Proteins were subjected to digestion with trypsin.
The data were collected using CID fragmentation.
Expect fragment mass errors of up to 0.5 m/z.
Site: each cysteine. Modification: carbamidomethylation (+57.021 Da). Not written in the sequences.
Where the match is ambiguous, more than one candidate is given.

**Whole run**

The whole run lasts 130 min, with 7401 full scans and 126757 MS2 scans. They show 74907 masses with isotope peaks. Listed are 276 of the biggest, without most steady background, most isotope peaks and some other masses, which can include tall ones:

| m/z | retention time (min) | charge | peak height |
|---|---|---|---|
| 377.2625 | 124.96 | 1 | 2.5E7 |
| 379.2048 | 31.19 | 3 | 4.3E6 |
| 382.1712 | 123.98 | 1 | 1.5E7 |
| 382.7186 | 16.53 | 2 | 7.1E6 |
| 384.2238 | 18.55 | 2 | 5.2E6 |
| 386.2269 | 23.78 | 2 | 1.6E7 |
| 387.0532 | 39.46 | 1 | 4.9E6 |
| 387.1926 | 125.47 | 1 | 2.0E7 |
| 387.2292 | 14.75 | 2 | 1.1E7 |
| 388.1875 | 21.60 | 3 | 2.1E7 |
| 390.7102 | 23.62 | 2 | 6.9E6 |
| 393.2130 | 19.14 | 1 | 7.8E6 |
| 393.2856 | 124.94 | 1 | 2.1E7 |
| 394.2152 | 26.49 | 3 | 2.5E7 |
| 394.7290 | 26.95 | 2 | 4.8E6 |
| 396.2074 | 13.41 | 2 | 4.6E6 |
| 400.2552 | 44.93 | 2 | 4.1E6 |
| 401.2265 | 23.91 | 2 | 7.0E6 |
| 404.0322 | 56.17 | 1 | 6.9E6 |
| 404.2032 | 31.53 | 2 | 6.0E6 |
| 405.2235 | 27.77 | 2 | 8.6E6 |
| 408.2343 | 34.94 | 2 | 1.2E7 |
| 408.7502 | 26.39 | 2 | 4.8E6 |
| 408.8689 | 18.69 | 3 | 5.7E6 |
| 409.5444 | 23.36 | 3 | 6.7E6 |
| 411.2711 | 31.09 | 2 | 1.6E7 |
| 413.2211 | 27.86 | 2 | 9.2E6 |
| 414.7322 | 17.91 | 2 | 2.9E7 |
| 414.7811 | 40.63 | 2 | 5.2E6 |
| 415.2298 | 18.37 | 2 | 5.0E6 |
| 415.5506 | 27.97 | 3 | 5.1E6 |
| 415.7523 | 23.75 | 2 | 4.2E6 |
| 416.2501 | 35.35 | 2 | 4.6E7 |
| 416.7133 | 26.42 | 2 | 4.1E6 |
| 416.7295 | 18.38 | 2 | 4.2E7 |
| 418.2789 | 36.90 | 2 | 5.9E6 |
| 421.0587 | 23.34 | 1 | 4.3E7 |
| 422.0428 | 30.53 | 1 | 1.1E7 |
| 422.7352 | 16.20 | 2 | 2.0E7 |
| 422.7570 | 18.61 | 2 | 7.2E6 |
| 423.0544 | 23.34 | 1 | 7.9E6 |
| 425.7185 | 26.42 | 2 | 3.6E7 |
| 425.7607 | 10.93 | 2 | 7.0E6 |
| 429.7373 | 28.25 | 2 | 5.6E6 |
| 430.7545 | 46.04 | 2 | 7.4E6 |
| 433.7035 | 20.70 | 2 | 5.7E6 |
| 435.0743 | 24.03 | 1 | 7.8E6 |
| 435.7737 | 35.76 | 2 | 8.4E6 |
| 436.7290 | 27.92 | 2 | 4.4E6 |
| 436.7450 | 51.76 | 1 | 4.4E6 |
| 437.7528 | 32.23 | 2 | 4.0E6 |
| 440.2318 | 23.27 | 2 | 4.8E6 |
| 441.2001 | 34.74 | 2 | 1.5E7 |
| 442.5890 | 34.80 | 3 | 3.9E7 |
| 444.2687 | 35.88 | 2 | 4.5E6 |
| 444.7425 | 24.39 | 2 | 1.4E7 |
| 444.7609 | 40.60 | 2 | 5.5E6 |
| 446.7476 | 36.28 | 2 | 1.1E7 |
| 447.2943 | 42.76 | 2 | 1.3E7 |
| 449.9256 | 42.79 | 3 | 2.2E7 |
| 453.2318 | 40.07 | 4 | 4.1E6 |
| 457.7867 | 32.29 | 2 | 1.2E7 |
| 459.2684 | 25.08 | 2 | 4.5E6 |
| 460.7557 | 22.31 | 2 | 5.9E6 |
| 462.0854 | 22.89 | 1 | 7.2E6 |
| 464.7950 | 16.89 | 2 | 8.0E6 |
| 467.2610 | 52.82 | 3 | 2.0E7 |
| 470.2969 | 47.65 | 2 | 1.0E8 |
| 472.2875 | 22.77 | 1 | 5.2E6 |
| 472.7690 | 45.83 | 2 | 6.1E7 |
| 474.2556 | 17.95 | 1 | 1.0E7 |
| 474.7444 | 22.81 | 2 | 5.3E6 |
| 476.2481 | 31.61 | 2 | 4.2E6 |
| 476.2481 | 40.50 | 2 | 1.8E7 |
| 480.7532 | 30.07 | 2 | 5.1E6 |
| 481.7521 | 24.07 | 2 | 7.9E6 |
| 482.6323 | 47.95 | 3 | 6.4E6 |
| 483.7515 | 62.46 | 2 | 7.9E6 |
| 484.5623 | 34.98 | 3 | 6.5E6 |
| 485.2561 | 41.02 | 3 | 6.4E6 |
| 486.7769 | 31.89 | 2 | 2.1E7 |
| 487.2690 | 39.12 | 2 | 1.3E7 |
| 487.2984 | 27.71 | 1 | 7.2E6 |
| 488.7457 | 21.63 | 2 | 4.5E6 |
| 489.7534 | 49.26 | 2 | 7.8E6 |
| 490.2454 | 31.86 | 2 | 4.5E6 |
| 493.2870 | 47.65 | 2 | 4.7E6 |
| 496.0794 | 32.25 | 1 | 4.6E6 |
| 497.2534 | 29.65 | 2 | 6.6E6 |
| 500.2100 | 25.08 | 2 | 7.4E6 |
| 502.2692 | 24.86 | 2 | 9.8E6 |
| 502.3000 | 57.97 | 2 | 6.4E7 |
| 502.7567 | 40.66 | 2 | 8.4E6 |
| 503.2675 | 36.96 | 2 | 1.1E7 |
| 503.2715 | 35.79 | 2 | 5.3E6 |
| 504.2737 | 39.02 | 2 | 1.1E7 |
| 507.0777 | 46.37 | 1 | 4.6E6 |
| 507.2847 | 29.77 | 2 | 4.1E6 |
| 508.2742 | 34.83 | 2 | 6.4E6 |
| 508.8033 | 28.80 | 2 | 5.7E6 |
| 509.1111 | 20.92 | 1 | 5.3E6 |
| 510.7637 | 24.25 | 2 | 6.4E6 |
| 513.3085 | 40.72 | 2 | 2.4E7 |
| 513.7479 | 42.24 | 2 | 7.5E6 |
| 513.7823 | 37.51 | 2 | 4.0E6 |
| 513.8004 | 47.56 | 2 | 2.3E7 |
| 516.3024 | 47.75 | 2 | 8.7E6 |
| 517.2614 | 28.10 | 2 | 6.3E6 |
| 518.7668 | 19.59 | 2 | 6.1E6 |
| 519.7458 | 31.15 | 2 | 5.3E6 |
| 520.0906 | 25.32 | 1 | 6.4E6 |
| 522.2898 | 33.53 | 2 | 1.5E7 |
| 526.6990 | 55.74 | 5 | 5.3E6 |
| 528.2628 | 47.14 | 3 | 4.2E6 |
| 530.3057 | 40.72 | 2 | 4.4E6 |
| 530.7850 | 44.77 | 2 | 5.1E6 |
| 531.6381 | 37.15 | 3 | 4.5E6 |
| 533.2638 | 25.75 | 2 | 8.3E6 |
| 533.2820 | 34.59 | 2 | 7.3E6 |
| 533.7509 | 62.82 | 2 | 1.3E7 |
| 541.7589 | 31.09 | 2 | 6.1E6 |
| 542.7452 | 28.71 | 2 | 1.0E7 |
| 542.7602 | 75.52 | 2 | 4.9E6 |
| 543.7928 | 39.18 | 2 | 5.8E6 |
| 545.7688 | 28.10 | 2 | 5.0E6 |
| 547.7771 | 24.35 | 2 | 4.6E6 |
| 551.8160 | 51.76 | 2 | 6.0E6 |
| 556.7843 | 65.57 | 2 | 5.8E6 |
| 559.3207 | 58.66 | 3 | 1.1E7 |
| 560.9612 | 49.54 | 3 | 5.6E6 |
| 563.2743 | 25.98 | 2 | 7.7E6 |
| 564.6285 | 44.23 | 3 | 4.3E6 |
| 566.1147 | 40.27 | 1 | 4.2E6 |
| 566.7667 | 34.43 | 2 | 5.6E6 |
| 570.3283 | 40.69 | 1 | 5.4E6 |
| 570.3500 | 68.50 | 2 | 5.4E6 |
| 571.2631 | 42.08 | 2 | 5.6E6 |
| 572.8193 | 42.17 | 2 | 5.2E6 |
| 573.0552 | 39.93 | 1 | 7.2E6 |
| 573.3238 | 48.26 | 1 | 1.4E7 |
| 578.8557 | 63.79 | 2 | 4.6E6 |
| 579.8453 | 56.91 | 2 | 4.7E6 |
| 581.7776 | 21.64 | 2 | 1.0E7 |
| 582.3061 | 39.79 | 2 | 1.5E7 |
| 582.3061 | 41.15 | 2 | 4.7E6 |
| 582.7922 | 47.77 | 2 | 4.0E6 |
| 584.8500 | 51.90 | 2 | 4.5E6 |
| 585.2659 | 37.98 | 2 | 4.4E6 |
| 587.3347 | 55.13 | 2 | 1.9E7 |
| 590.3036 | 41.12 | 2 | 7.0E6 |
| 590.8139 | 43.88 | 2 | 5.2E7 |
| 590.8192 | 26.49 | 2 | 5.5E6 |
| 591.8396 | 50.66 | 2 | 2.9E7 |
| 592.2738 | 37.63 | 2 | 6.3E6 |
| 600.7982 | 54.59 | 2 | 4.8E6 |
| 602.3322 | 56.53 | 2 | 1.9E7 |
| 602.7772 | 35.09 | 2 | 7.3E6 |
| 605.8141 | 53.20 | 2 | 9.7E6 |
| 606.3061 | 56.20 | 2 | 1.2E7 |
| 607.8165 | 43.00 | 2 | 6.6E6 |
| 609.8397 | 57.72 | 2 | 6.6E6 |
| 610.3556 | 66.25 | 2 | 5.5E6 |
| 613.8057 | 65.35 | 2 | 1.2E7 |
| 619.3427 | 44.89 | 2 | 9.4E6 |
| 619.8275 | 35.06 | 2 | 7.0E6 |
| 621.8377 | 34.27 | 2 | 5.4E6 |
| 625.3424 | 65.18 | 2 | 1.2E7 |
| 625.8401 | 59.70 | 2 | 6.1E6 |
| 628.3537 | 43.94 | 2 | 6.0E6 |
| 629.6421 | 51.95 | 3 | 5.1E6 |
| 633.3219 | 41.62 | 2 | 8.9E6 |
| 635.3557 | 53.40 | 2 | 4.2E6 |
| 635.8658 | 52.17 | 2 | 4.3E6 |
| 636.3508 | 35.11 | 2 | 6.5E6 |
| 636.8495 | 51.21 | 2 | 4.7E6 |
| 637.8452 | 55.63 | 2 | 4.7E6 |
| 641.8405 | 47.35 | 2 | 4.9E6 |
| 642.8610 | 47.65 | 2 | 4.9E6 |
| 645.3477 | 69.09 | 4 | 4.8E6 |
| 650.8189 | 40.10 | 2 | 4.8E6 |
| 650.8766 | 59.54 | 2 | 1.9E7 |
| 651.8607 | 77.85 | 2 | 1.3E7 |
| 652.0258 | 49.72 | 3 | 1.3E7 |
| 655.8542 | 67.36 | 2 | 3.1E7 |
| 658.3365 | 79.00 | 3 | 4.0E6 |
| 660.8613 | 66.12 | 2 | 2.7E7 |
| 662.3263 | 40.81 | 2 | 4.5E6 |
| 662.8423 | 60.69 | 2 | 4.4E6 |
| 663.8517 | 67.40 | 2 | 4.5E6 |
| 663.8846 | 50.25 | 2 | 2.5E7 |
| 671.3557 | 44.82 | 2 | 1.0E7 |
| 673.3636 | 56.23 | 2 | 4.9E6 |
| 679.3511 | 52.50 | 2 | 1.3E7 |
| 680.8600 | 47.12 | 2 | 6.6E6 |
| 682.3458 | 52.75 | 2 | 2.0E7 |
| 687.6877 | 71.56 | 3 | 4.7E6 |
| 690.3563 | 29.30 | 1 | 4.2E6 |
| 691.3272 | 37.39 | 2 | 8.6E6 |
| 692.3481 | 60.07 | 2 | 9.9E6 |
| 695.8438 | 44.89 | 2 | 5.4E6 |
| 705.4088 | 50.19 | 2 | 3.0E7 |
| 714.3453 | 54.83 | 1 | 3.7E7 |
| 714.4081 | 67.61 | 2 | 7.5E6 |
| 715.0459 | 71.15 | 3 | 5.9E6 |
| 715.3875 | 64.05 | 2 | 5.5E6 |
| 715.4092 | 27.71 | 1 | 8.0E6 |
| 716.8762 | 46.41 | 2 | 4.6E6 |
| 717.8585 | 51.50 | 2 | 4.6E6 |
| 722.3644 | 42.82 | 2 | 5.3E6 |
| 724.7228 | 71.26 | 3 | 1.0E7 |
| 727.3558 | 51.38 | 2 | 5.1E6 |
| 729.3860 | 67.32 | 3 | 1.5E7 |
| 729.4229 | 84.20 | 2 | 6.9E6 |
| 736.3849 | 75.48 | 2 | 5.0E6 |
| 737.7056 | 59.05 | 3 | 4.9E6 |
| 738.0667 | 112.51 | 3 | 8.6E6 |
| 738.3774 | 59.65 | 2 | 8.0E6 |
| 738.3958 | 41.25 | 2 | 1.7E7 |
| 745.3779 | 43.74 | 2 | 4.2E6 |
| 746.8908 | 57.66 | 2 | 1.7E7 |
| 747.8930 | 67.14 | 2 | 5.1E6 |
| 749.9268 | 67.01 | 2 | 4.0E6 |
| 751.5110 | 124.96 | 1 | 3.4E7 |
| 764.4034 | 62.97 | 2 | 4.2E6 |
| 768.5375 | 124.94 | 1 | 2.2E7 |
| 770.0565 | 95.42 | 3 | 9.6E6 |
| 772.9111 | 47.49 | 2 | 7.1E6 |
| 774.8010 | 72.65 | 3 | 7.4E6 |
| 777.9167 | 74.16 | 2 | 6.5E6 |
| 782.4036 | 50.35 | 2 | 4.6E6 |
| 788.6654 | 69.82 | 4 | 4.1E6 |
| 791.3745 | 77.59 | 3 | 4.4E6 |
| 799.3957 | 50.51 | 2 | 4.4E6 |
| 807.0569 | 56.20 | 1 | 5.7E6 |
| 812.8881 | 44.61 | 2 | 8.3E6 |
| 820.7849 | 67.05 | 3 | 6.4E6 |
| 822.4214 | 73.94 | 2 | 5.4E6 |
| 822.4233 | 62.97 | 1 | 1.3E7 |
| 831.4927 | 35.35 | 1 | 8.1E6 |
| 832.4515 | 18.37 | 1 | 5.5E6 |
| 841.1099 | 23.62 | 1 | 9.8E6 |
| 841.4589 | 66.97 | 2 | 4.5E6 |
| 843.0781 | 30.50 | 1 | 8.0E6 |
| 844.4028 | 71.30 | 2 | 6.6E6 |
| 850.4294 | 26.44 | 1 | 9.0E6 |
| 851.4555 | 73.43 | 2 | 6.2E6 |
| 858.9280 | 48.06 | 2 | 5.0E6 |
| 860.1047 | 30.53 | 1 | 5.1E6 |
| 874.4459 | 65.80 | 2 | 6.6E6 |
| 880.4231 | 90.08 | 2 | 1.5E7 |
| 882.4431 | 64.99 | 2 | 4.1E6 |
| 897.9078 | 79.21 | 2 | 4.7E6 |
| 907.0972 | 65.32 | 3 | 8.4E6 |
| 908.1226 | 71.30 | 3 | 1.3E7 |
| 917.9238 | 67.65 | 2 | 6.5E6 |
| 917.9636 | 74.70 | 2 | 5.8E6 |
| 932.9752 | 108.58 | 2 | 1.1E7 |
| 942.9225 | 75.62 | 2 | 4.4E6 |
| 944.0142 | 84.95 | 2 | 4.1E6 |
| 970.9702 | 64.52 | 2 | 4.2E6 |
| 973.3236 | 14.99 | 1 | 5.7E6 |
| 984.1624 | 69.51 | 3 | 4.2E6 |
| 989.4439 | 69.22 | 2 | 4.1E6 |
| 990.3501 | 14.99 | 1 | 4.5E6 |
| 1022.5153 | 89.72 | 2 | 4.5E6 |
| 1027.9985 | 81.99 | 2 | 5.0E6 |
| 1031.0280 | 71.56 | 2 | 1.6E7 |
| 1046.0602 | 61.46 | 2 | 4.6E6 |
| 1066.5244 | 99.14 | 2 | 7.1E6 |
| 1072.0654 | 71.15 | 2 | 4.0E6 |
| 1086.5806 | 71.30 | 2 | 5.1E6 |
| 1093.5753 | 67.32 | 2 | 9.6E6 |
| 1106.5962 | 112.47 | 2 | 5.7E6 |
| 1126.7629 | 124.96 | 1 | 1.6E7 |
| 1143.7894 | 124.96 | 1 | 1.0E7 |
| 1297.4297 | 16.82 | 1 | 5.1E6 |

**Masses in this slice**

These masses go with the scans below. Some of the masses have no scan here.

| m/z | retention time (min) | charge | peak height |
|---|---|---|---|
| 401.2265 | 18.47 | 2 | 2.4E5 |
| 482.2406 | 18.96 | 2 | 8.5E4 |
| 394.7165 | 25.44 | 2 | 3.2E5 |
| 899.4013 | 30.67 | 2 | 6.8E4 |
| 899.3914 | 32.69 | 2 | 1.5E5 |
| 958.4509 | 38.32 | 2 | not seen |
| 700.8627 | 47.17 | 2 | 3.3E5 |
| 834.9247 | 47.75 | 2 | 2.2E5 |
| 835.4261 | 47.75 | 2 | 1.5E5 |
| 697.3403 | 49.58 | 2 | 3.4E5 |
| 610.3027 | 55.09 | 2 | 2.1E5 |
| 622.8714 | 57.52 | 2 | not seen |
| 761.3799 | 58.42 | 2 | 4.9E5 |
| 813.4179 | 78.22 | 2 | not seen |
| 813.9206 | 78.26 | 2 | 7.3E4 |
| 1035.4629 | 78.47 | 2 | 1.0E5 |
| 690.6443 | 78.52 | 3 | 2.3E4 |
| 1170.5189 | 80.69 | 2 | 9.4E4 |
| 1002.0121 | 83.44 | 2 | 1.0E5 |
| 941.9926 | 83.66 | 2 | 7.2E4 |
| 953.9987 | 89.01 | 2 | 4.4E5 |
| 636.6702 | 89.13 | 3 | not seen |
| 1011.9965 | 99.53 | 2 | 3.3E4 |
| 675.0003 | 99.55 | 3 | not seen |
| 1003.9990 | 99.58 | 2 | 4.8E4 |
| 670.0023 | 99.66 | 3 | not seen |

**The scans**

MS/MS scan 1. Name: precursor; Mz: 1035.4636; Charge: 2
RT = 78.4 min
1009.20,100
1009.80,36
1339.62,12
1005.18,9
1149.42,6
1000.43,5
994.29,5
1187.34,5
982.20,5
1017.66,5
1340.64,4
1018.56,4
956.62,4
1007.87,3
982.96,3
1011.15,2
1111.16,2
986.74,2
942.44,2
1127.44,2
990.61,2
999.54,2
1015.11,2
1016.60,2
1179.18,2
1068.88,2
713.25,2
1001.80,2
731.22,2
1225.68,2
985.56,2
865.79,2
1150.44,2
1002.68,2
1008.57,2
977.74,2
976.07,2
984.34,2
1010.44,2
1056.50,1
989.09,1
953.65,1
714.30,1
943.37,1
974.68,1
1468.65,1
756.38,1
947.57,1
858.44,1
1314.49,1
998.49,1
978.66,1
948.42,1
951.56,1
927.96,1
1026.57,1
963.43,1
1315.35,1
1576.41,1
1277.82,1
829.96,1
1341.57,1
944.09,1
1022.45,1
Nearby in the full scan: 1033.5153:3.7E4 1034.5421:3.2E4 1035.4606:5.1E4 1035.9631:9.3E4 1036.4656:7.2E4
Annotation:
| m/z | ion |
|---|---|
| 942.44 | y7 |
| 956.62 | y17++ |
| 1127.44 | y9 |
| 1339.62 | y11 |
| 1340.64 | y11 13C |
Candidate sequences:
1) ASGQGSNEPDANWFDLFSK - 90%

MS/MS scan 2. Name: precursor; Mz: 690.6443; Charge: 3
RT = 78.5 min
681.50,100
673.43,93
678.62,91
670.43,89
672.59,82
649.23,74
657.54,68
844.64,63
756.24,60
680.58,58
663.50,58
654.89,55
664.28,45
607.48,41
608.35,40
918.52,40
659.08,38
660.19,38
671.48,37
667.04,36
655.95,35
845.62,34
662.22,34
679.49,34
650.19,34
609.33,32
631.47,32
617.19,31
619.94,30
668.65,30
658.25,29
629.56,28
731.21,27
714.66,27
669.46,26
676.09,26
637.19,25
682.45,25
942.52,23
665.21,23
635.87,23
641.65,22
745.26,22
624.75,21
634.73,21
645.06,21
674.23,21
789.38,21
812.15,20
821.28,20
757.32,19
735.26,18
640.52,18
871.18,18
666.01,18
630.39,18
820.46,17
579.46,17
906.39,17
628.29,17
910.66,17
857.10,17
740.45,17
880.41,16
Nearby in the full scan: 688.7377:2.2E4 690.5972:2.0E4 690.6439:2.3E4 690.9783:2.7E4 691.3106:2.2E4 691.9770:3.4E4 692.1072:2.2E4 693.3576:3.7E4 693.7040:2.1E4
Annotation:
| m/z | ion |
|---|---|
| 670.43 | y11++ |
| 731.21 | b8 or b14++ |
| 756.24 | y6 |
| 757.32 | y6 13C |
| 942.52 | y7 |
Candidate sequences:
1) ASGQGSNEPDANWFDLFSK - 90%

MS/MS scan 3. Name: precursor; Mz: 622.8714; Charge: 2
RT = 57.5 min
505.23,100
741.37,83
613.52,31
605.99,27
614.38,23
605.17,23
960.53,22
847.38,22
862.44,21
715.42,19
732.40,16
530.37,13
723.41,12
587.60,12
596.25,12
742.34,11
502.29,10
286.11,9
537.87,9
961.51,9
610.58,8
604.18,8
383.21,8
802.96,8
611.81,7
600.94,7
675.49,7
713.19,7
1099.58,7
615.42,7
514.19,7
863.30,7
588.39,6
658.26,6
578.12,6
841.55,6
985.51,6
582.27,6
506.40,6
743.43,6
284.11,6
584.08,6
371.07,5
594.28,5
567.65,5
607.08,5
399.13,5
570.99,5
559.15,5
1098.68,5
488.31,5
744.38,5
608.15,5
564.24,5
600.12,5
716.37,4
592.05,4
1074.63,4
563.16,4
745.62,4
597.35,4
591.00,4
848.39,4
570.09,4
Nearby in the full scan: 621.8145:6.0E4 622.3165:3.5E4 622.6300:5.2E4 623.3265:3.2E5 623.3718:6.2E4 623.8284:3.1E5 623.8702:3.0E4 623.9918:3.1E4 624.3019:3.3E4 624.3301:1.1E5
Annotation:
| m/z | ion |
|---|---|
| 284.11 | b3 |
| 383.21 | b4 |
| 502.29 | y4 |
| 530.37 | b5 |
| 537.87 | y10++ |
| 587.60 | y11++ |
| 613.52 | parent-H2O++ |
| 715.42 | y7 |
| 716.37 | y7 13C |
| 743.43 | b8 |
| 862.44 | y8 |
| 863.30 | y8 13C |
| 961.51 | y9 |
| 985.51 | b10 |
| 1074.63 | y10 |
| 1098.68 | b11 |
Candidate sequences:
1) AVLVFGGVNQLK - 99%

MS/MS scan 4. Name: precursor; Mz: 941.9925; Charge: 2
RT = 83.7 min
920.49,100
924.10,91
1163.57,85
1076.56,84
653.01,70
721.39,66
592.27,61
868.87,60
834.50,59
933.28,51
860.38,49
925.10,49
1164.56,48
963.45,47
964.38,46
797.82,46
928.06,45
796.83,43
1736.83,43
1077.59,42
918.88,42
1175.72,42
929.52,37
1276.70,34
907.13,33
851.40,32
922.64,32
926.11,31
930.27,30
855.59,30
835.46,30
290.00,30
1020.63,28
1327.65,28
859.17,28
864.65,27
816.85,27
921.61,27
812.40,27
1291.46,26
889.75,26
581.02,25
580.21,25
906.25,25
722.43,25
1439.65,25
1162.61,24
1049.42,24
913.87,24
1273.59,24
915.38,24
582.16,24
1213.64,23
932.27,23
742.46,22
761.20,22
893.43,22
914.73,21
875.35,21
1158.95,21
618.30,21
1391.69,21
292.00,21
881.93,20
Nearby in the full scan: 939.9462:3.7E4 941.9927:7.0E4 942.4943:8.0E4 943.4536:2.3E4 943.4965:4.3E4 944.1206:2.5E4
Annotation:
| m/z | ion |
|---|---|
| 592.27 | y5 |
| 721.39 | y6 |
| 722.43 | y6 13C |
| 816.85 | y14++ |
| 834.50 | y7 |
| 835.46 | y7 13C |
| 860.38 | y15++ |
| 920.49 | b8 |
| 921.61 | b8 13C |
| 933.28 | parent-H2O++ |
| 963.45 | y8 |
| 1049.42 | b9 |
| 1076.56 | y9 |
| 1077.59 | y9 13C |
| 1162.61 | b10 |
| 1175.72 | y10 |
| 1273.59 | b11-H2O |
| 1276.70 | y11 |
| 1391.69 | y12 |
| 1736.83 | b15 |
Candidate sequences:
1) YSLQDTVLELEFQGIK - 99%

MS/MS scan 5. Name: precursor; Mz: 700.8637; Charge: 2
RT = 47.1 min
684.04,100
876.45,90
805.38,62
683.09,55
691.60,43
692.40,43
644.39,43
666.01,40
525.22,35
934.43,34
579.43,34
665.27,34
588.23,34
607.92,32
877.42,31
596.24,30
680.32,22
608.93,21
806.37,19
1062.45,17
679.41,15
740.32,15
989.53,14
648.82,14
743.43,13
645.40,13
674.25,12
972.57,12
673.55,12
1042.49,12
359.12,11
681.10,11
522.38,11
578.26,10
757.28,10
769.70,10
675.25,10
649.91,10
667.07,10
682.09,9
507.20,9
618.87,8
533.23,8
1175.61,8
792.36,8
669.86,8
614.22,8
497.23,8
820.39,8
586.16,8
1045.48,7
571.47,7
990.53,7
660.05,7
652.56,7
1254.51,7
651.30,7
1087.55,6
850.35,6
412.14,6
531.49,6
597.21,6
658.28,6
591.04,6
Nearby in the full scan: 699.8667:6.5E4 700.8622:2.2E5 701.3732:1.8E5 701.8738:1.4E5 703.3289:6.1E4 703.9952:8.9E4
Annotation:
| m/z | ion |
|---|---|
| 359.12 | y3 |
| 412.14 | b5 |
| 497.23 | a6 |
| 507.20 | b6-H2O |
| 525.22 | b6 |
| 578.26 | b7-H2O |
| 579.43 | y11++ |
| 596.24 | b7 |
| 597.21 | b7 13C |
| 607.92 | y12++ |
| 691.60 | parent-H2O++ |
| 792.36 | b9 |
| 805.38 | y7 |
| 806.37 | y7 13C |
| 876.45 | y8 |
| 877.42 | y8 13C |
| 972.57 | y9-NH3 |
| 989.53 | y9 |
| 990.53 | y9 13C |
| 1042.49 | b11 |
Candidate sequences:
1) DAGPAIAPVSYPSR - 99%

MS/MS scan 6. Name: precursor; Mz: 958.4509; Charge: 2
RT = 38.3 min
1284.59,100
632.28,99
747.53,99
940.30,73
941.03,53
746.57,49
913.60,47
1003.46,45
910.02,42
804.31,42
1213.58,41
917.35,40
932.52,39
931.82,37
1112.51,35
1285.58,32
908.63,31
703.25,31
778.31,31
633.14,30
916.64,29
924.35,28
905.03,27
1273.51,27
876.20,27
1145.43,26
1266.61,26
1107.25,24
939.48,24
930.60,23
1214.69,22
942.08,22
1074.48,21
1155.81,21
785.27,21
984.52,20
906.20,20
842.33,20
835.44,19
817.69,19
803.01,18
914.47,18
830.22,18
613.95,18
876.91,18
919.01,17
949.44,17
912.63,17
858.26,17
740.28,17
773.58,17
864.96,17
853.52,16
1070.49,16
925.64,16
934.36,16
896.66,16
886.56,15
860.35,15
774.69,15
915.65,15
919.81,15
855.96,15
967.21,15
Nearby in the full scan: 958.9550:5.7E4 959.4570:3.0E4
Annotation:
| m/z | ion |
|---|---|
| 632.28 | y7 |
| 633.14 | y7 13C |
| 703.25 | y8 |
| 804.31 | y9 |
| 842.33 | b9 |
| 932.52 | y10 |
| 949.44 | parent-H2O++ |
| 984.52 | b11 |
| 1003.46 | y11 |
| 1074.48 | y12 |
| 1112.51 | b12 |
| 1145.43 | y13 |
| 1213.58 | b13 |
| 1214.69 | b13 13C |
| 1266.61 | b14-H2O |
| 1273.51 | y14 |
| 1284.59 | b14 |
| 1285.58 | b14 13C |
Candidate sequences:
1) AAEAQTAQAAAQTAPAAAESS - 90%

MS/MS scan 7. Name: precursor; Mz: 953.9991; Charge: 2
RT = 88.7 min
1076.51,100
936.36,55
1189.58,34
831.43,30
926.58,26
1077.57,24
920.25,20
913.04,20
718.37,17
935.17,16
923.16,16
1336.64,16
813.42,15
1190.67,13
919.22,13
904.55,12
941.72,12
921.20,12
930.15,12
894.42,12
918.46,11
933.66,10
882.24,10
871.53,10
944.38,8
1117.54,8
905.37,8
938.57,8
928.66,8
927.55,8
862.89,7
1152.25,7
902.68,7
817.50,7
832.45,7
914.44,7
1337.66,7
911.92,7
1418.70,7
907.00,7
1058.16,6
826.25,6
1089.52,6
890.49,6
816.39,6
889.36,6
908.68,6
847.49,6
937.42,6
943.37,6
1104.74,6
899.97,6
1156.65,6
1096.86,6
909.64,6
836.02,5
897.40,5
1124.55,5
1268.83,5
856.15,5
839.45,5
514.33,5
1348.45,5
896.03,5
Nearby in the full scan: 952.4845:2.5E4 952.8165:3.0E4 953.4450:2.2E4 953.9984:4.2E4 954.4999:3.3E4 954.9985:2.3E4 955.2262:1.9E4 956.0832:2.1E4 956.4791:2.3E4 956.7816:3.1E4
Annotation:
| m/z | ion |
|---|---|
| 718.37 | b7 |
| 813.42 | b8-H2O |
| 816.39 | y7 |
| 831.43 | b8 |
| 832.45 | b8 13C |
| 918.46 | y16++ |
| 1076.51 | y9 |
| 1077.57 | y9 13C |
| 1189.58 | y10 |
| 1190.67 | y10 13C |
| 1336.64 | y11 |
| 1337.66 | y11 13C |
| 1418.70 | b13 |
Candidate sequences:
1) ALADSLFLPYDLVQDAR - 99%

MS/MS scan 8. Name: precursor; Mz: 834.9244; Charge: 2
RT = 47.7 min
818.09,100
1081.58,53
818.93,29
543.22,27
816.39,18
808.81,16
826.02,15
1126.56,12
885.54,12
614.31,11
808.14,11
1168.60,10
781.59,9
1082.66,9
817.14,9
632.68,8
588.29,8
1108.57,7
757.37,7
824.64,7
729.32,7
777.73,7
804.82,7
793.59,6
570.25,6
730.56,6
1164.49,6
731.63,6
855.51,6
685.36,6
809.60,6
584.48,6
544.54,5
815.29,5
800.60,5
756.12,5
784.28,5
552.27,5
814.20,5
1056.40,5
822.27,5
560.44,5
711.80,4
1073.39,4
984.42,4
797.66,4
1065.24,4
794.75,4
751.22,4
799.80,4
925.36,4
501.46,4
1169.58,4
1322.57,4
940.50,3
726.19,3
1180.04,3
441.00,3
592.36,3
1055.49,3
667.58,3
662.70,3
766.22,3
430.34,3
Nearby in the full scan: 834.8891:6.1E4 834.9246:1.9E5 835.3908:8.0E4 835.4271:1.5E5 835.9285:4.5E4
Annotation:
| m/z | ion |
|---|---|
| 543.22 | y5 |
| 570.25 | b5-H2O |
| 588.29 | b5 |
| 614.31 | y6 |
| 766.22 | b7-H2O |
| 784.28 | b7 |
| 826.02 | parent-H2O++ |
| 855.51 | b8 |
| 885.54 | y9 |
| 1055.49 | b10 |
| 1081.58 | y11 |
| 1082.66 | y11 13C |
| 1108.57 | b11-H2O |
| 1126.56 | b11 |
| 1168.60 | y12 |
| 1169.58 | y12 13C |
| 1322.57 | b13 |
Candidate sequences:
1) EEELSPVAEAAPVTAR - 99%

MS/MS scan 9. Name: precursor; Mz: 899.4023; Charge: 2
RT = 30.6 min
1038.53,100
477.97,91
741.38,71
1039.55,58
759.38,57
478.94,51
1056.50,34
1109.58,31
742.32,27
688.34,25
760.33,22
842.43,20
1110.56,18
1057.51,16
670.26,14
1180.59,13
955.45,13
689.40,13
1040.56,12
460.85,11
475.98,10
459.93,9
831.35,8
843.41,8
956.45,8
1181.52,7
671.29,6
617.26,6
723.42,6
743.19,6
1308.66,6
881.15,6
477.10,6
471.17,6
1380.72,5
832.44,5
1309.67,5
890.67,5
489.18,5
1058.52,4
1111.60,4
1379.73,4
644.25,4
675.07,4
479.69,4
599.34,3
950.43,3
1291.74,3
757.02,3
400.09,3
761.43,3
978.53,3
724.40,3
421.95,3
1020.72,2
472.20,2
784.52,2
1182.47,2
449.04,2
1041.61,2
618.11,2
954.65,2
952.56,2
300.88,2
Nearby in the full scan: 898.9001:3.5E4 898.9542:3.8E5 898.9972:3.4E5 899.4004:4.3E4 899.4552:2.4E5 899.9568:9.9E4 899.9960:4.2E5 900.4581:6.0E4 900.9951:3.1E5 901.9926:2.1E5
Annotation:
| m/z | ion |
|---|---|
| 831.35 | y8 |
| 832.44 | y8 13C |
| 978.53 | y9 |
Candidate sequences:
1) ESNTENGSFPTQAAESK at M+1 - 40%
2) none of these - 60%

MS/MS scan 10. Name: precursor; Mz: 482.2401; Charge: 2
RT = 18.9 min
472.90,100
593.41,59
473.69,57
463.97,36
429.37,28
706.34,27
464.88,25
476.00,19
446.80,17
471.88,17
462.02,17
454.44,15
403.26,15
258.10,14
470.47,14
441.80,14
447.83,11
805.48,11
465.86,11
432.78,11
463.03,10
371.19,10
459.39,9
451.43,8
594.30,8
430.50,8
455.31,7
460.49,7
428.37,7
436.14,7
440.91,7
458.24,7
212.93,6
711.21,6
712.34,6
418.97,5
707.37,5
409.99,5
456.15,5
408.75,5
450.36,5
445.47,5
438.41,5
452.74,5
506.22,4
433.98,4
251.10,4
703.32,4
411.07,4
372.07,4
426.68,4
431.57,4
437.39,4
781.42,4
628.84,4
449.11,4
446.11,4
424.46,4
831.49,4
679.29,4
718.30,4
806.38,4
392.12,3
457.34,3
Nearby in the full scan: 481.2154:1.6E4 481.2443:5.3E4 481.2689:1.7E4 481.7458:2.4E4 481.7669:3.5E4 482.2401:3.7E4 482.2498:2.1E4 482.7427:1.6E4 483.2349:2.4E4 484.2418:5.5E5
Annotation:
| m/z | ion |
|---|---|
| 258.10 | b3 |
| 371.19 | b4 |
| 403.26 | y7++ |
| 458.24 | b5 |
| 472.90 | parent-H2O++ |
| 506.22 | y4 |
| 593.41 | y5 |
| 594.30 | y5 13C |
| 706.34 | y6 |
| 707.37 | y6 13C |
| 805.48 | y7 |
| 806.38 | y7 13C |
Candidate sequences:
1) SAVISDESR - 65%
2) none of these - 35%

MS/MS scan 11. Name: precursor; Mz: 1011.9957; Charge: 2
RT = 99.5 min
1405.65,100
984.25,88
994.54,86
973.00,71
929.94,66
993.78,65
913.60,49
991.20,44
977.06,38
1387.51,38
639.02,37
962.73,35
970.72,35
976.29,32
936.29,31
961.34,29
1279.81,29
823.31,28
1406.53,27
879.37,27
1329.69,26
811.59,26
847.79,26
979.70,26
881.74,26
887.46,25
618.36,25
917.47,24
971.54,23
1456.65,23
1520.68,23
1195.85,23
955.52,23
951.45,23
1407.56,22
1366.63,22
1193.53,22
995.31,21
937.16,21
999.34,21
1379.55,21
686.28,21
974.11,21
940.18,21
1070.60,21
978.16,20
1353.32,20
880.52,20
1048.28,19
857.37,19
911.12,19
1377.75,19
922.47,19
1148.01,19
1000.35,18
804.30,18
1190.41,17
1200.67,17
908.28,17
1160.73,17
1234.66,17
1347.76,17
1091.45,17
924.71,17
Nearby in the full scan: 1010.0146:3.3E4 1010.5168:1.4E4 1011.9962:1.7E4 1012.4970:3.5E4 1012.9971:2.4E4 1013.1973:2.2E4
Annotation:
| m/z | ion |
|---|---|
| 618.36 | b5 |
| 639.02 | y5 |
| 823.31 | y7 |
| 887.46 | b8 |
| 936.29 | y8 |
| 937.16 | y8 13C |
| 955.52 | y17++ |
| 1193.53 | y11 |
| 1200.67 | b11 |
| 1366.63 | b13-H2O |
| 1405.65 | y13 |
| 1406.53 | y13 13C |
| 1520.68 | y14 |
Candidate sequences:
1) LFEIDPDGTVLALADM[+15.9949]MR - 55%
2) LFEIDPDGTVLALADMM[+15.9949]R - 45%
Too few site-determining ions to place the modification firmly.

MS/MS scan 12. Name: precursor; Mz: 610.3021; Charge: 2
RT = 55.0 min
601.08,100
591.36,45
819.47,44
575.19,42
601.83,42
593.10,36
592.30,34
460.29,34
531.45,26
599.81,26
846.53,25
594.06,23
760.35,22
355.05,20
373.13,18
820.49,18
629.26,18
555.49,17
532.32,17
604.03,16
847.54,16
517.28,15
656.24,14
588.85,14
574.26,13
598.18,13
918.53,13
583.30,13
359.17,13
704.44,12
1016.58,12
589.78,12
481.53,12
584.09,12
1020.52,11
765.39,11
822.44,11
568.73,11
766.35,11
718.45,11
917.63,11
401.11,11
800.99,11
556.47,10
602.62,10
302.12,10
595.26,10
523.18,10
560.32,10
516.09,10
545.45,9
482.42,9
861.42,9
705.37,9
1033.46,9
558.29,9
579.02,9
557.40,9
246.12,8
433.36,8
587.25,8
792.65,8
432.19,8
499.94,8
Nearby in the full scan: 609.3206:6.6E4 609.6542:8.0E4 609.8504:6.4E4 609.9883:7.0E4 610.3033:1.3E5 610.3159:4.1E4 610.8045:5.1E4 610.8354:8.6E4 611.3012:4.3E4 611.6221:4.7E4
Annotation:
| m/z | ion |
|---|---|
| 246.12 | y2 |
| 302.12 | b3 |
| 359.17 | y3 |
| 373.13 | a4 |
| 401.11 | b4 |
| 460.29 | y4 |
| 517.28 | y9++ |
| 575.19 | y10++ |
| 591.36 | y5 |
| 601.08 | parent-H2O++ |
| 629.26 | b6 |
| 704.44 | y6 |
| 760.35 | b7 |
| 819.47 | y7 |
| 820.49 | y7 13C |
| 861.42 | b8 |
| 918.53 | y8 |
| 1016.58 | y9-NH3 |
| 1033.46 | y9 |
Candidate sequences:
1) ADDVDLMTIAR - 99%

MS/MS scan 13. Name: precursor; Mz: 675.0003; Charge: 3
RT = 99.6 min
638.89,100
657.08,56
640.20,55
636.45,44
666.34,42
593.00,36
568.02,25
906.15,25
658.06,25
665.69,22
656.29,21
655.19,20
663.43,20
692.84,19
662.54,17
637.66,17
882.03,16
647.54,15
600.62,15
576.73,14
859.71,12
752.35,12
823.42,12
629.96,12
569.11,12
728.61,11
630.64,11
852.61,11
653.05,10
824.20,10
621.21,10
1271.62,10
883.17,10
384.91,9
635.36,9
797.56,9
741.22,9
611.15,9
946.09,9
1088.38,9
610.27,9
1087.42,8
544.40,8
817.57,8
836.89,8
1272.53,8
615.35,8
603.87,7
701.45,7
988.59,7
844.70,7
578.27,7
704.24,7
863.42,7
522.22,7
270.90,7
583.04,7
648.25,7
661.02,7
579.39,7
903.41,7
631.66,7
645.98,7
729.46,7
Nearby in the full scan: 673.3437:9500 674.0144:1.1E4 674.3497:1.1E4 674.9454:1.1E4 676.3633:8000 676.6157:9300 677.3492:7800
Annotation:
| m/z | ion |
|---|---|
| 544.40 | b10++ |
| 568.02 | y4 |
| 569.11 | y4 13C |
| 600.62 | b11++ |
| 621.21 | y5-H2O |
| 636.45 | b12++ |
| 638.89 | y5 |
| 645.98 | y12-H2O++ |
| 655.19 | y12++ |
| 692.84 | b13++ |
| 728.61 | b14++ |
| 752.35 | y6 |
| 817.57 | y15++ |
| 823.42 | y7 |
| 859.71 | b16++ |
| 882.03 | y16++ |
| 988.59 | b9 |
| 1087.42 | b10 |
| 1271.62 | b12 |
| 1272.53 | b12 13C |
Candidate sequences:
1) LFEIDPDGTVLALADM[+15.9949]MR - 70%
2) LFEIDPDGTVLALADMM[+15.9949]R - 25%
Too few site-determining ions to place the modification firmly.

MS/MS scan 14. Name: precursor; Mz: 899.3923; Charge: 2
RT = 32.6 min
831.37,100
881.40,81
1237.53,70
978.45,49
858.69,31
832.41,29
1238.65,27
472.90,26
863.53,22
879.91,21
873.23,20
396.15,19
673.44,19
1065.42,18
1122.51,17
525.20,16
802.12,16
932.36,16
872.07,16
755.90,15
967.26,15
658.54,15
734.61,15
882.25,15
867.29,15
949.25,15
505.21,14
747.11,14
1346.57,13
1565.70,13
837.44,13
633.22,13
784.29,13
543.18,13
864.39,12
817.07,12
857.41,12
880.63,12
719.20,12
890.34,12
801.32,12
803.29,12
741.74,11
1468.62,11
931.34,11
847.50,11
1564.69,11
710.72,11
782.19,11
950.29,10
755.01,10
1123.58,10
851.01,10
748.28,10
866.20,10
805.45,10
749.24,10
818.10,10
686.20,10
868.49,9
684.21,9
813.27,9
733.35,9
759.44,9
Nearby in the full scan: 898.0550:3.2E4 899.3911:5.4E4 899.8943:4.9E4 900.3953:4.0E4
Annotation:
| m/z | ion |
|---|---|
| 505.21 | y5 |
| 543.18 | b5-H2O |
| 633.22 | y6 |
| 733.35 | b7 |
| 831.37 | y8 |
| 832.41 | y8 13C |
| 890.34 | parent-H2O++ |
| 949.25 | b9-H2O |
| 967.26 | b9 |
| 978.45 | y9 |
| 1065.42 | y10 |
| 1122.51 | y11 |
| 1123.58 | y11 13C |
| 1237.53 | y12 |
| 1238.65 | y12 13C |
| 1346.57 | b13-H2O |
| 1564.69 | b15 |
Candidate sequences:
1) ESNTEN[+0.9840]GSFPTQAAESK - 98%

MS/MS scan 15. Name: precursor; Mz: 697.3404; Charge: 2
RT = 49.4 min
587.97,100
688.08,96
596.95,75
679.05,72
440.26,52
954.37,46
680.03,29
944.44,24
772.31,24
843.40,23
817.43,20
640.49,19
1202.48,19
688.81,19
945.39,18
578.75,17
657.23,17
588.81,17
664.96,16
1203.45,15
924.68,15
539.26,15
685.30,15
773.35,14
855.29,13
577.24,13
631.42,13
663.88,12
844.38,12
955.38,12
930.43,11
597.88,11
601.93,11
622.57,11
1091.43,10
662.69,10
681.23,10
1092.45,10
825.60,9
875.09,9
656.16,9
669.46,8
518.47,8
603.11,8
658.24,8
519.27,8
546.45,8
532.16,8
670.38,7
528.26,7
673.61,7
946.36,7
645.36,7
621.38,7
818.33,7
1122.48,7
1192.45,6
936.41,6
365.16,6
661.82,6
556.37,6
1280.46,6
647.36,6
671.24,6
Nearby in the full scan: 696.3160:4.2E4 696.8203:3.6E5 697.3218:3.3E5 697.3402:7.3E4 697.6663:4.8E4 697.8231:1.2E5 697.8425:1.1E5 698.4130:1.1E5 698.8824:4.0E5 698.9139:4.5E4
Annotation:
| m/z | ion |
|---|---|
| 440.26 | y4 |
| 539.26 | y5 |
| 577.24 | b5 |
| 685.30 | y6-NH3 |
| 688.08 | parent-H2O++ |
| 817.43 | y7 |
| 818.33 | y7 13C |
| 855.29 | b7 |
| 930.43 | y8 |
| 936.41 | b8-H2O |
| 954.37 | b8 |
| 955.38 | b8 13C |
| 1122.48 | b10 |
| 1202.48 | b11-NH3 |
| 1203.45 | b11-NH3 13C |
Candidate sequences:
1) GDYQIDYVPAPR - 75%
2) none of these - 25%

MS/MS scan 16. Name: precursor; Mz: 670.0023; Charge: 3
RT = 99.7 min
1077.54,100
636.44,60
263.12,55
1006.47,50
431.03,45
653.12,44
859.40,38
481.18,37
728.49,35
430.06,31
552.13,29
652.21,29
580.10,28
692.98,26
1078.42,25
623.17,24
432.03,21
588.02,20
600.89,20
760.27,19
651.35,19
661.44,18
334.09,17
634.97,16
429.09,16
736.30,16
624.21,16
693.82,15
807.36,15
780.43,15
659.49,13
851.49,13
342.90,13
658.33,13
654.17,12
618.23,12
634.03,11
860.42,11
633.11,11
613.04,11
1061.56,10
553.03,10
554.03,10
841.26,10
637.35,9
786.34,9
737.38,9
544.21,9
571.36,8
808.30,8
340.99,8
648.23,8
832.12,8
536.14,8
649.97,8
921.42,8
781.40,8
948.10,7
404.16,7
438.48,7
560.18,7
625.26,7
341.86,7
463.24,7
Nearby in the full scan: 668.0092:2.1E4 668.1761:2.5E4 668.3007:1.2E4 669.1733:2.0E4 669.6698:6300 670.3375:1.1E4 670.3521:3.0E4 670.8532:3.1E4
Annotation:
| m/z | ion |
|---|---|
| 404.16 | y7++ |
| 544.21 | b10++ |
| 552.13 | y4 |
| 553.03 | y4 13C |
| 600.89 | b11++ |
| 618.23 | b5 |
| 623.17 | y5 |
| 636.44 | b12++ |
| 692.98 | b13++ |
| 728.49 | b14++ |
| 736.30 | y6 |
| 737.38 | y6 13C |
| 807.36 | y7 |
| 808.30 | y7 13C |
| 851.49 | b16++ |
Candidate sequences:
1) LFEIDPDGTVLALADMMR at M+1 - 90%

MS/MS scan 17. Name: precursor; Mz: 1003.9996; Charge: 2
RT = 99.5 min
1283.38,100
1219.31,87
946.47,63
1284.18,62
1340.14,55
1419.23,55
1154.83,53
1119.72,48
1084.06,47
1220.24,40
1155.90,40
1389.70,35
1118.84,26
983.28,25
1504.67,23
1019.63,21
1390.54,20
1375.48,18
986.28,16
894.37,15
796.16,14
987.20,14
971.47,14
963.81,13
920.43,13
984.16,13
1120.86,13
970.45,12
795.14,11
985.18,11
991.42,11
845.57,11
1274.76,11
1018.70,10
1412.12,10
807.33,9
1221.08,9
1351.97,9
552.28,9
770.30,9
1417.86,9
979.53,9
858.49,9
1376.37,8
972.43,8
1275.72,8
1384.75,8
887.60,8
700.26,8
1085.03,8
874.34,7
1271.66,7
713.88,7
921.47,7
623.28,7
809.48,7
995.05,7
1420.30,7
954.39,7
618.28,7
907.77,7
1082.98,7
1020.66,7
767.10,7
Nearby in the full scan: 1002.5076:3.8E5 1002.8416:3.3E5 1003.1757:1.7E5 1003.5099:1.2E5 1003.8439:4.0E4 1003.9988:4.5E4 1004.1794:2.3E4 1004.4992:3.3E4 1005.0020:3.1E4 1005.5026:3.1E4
Annotation:
| m/z | ion |
|---|---|
| 552.28 | y4 |
| 618.28 | b5 |
| 623.28 | y5 |
| 807.33 | y7 |
| 809.48 | y15++ |
| 887.60 | b8 |
| 920.43 | y8 |
| 921.47 | y8 13C |
| 970.45 | b9-H2O |
| 995.05 | parent-H2O++ |
| 1019.63 | y9 |
| 1020.66 | y9 13C |
| 1271.66 | b12 |
| 1384.75 | b13 |
| 1389.70 | y13 |
| 1390.54 | y13 13C |
| 1504.67 | y14 |
Candidate sequences:
1) LFEIDPDGTVLALADMMR - 90%

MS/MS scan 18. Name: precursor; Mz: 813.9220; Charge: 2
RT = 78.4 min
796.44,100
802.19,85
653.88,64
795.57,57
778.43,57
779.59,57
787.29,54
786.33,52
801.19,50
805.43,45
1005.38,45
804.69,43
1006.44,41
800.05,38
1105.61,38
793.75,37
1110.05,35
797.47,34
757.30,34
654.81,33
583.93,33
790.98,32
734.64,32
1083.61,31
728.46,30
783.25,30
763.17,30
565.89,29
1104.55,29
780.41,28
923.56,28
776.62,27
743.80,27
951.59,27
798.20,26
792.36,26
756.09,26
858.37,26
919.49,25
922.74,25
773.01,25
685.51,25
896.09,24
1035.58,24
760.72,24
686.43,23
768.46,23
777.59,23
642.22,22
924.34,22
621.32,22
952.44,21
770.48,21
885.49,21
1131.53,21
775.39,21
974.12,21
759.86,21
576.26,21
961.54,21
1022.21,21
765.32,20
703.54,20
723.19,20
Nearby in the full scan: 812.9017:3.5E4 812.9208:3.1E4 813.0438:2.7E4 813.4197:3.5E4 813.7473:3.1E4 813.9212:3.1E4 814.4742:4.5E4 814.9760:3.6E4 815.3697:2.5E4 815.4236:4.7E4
Annotation:
| m/z | ion |
|---|---|
| 621.32 | b6 |
| 642.22 | y6 |
| 757.30 | y7 |
| 768.46 | b7 |
| 804.69 | parent-H2O++ |
| 858.37 | y8 |
| 1005.38 | y9 |
| 1104.55 | y10 |
Candidate sequences:
1) GFGFIVFTDPAVAER at M+1 - 45%
2) none of these - 55%

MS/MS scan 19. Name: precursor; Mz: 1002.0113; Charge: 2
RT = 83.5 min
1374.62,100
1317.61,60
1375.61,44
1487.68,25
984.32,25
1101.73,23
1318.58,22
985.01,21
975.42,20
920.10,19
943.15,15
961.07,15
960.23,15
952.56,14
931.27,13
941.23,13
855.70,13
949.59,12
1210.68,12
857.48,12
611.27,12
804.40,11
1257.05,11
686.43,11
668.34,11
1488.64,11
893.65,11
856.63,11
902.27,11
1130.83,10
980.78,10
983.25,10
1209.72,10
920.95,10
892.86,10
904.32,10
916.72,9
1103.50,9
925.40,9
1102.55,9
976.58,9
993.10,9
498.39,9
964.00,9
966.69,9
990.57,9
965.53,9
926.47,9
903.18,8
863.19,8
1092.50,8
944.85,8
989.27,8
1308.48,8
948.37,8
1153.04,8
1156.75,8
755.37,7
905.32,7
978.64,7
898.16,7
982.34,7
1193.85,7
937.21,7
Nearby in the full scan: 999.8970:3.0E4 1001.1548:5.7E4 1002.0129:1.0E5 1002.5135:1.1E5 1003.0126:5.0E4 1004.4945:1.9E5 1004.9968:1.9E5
Annotation:
| m/z | ion |
|---|---|
| 611.27 | b6-H2O or y12++ |
| 668.34 | b7-H2O |
| 686.43 | b7 |
| 755.37 | a8 |
| 804.40 | y8 |
| 993.10 | parent-H2O++ |
| 1317.61 | y13 |
| 1318.58 | y13 13C |
| 1374.62 | y14 |
| 1375.61 | y14 13C |
| 1487.68 | y15 |
| 1488.64 | y15 13C |
Candidate sequences:
1) TVMAILGPADMVDDVTGGLK - 90%

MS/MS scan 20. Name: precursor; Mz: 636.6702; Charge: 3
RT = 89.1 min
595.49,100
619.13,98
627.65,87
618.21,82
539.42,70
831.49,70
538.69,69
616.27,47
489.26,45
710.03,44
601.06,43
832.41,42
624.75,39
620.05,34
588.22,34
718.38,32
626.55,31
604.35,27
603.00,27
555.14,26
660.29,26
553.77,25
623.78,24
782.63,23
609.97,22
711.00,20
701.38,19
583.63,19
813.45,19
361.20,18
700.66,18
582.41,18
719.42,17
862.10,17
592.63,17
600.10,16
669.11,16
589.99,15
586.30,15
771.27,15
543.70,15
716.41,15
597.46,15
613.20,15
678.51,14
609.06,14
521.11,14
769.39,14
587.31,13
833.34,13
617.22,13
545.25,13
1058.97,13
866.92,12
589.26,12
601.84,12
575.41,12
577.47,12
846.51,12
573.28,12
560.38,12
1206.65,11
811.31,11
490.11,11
Annotation:
| m/z | ion |
|---|---|
| 361.20 | y3 |
| 489.26 | y4 |
| 490.11 | y4 13C |
| 538.69 | y9++ |
| 588.22 | y5 |
| 589.26 | y5 13C |
| 595.49 | y10++ |
| 669.11 | y11++ |
| 701.38 | y6 |
| 710.03 | b13++ |
| 718.38 | b7 |
| 719.42 | b7 13C |
| 769.39 | y13++ |
| 831.49 | b8 or b15++ |
| 862.10 | y15++ |
| 866.92 | b16++ |
| 1206.65 | b11 |
Candidate sequences:
1) ALADSLFLPYDLVQDAR at M+1 - 99%

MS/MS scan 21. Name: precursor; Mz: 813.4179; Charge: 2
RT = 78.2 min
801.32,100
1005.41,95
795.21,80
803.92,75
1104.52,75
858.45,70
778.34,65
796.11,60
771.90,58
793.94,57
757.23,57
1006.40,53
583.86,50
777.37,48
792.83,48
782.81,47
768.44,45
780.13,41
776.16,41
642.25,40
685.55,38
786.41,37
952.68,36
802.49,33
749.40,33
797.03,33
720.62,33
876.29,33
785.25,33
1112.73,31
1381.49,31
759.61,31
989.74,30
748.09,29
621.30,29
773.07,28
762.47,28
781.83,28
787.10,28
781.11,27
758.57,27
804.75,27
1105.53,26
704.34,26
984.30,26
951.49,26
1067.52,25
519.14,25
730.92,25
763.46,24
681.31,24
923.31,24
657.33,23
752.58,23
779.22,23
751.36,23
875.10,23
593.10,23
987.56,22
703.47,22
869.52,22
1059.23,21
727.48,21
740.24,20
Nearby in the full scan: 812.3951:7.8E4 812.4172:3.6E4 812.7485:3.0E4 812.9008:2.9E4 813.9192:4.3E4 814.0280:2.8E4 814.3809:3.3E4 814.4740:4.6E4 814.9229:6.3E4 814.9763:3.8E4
Annotation:
| m/z | ion |
|---|---|
| 621.30 | b6 |
| 642.25 | y6 |
| 740.24 | y7-NH3 or a7 |
| 757.23 | y7 |
| 768.44 | b7 |
| 858.45 | y8 |
| 869.52 | b8 |
| 984.30 | b9 |
| 1005.41 | y9 |
| 1006.40 | y9 13C |
| 1104.52 | y10 |
| 1105.53 | y10 13C |
Candidate sequences:
1) GFGFIVFTDPAVAER - 90%

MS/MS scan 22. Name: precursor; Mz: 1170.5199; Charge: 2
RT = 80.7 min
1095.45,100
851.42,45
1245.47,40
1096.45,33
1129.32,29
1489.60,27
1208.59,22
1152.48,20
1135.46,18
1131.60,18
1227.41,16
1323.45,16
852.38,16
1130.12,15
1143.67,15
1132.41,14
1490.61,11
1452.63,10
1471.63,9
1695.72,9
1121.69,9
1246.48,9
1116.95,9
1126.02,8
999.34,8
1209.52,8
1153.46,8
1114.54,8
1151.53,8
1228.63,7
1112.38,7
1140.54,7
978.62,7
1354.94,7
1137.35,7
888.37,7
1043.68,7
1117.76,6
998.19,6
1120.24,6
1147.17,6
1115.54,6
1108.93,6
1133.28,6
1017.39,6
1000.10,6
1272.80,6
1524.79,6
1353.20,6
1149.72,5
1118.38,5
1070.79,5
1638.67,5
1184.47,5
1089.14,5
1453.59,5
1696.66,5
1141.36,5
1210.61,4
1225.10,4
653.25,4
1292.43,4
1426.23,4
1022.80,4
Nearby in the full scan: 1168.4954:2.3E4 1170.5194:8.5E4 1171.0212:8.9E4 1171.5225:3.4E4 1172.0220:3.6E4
Annotation:
| m/z | ion |
|---|---|
| 653.25 | y5 |
| 851.42 | y7 |
| 852.38 | y7 13C |
| 888.37 | b9 |
| 978.62 | y17++ |
| 999.34 | b10-H2O |
| 1017.39 | b10 |
| 1095.45 | y9 |
| 1096.45 | y9 13C |
| 1208.59 | y10 |
| 1209.52 | y10 13C |
| 1227.41 | b12-H2O |
| 1245.47 | b12 |
| 1246.48 | b12 13C |
| 1323.45 | y11 |
| 1452.63 | y12 |
| 1453.59 | y12 13C |
| 1471.63 | b14-H2O |
| 1489.60 | b14 |
| 1490.61 | b14 13C |
| 1638.67 | y14 |
| 1695.72 | y15 |
| 1696.66 | y15 13C |
Candidate sequences:
1) GVDIMEGDAEDLPFPTDTFDR - 99%

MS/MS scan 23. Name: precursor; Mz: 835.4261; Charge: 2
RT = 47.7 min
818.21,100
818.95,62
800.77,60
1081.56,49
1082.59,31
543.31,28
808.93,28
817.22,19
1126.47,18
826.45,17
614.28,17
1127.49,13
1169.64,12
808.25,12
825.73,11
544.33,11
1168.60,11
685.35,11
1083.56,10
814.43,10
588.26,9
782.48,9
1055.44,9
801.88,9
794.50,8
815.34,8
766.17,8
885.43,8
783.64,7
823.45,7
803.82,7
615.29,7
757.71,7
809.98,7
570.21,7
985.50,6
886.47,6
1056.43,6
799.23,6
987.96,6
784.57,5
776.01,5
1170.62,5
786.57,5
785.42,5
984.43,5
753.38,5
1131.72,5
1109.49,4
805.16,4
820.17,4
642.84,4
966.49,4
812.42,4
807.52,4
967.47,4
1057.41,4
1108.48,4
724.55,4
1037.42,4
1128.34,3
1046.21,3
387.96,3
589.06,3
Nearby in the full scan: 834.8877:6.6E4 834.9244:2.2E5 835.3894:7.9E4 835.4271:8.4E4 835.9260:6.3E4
Annotation:
| m/z | ion |
|---|---|
| 387.96 | b3 |
| 543.31 | y5 |
| 544.33 | y5 13C |
| 570.21 | b5-H2O |
| 588.26 | b5 |
| 614.28 | y6 |
| 615.29 | y6 13C |
| 685.35 | y7 or b6 |
| 814.43 | y8 |
| 825.73 | parent-H2O++ |
| 885.43 | y9 |
| 1037.42 | b10-H2O |
| 1055.44 | b10 |
| 1056.43 | b10 13C |
| 1081.56 | y11 |
| 1082.59 | y11 13C |
| 1108.48 | b11-H2O |
| 1126.47 | b11 |
| 1127.49 | b11 13C |
| 1168.60 | y12 |
Candidate sequences:
1) EEELSPVAEAAPVTAR at M+1 - 99%

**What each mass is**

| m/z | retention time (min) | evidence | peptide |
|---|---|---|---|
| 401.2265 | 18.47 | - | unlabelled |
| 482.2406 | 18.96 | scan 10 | SAVISDESR (uncertain) |
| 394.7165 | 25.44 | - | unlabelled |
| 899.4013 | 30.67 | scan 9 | ESNTENGSFPTQAAESK at M+1 (only a guess) |
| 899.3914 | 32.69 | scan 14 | ESNTEN[+0.9840]GSFPTQAAESK |
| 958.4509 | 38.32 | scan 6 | AAEAQTAQAAAQTAPAAAESS |
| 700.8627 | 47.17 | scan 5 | DAGPAIAPVSYPSR |
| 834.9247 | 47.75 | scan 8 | EEELSPVAEAAPVTAR |
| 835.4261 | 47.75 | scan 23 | EEELSPVAEAAPVTAR at M+1 |
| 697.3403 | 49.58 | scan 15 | GDYQIDYVPAPR (uncertain) |
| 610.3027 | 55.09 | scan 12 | ADDVDLMTIAR |
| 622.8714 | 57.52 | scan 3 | AVLVFGGVNQLK |
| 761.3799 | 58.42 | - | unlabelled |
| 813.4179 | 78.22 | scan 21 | GFGFIVFTDPAVAER |
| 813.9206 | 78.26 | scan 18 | GFGFIVFTDPAVAER at M+1 (only a guess) |
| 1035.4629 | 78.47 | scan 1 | ASGQGSNEPDANWFDLFSK |
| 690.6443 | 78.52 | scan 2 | ASGQGSNEPDANWFDLFSK |
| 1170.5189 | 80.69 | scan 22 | GVDIMEGDAEDLPFPTDTFDR |
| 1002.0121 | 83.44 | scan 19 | TVMAILGPADMVDDVTGGLK |
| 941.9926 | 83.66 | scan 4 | YSLQDTVLELEFQGIK |
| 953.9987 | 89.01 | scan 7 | ALADSLFLPYDLVQDAR |
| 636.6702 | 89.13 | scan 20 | ALADSLFLPYDLVQDAR at M+1 |
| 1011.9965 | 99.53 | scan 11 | LFEIDPDGTVLALADM[+15.9949]MR (site uncertain) |
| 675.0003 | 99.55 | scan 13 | LFEIDPDGTVLALADM[+15.9949]MR (site uncertain) |
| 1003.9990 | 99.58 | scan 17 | LFEIDPDGTVLALADMMR |
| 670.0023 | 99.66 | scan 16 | LFEIDPDGTVLALADMMR at M+1 |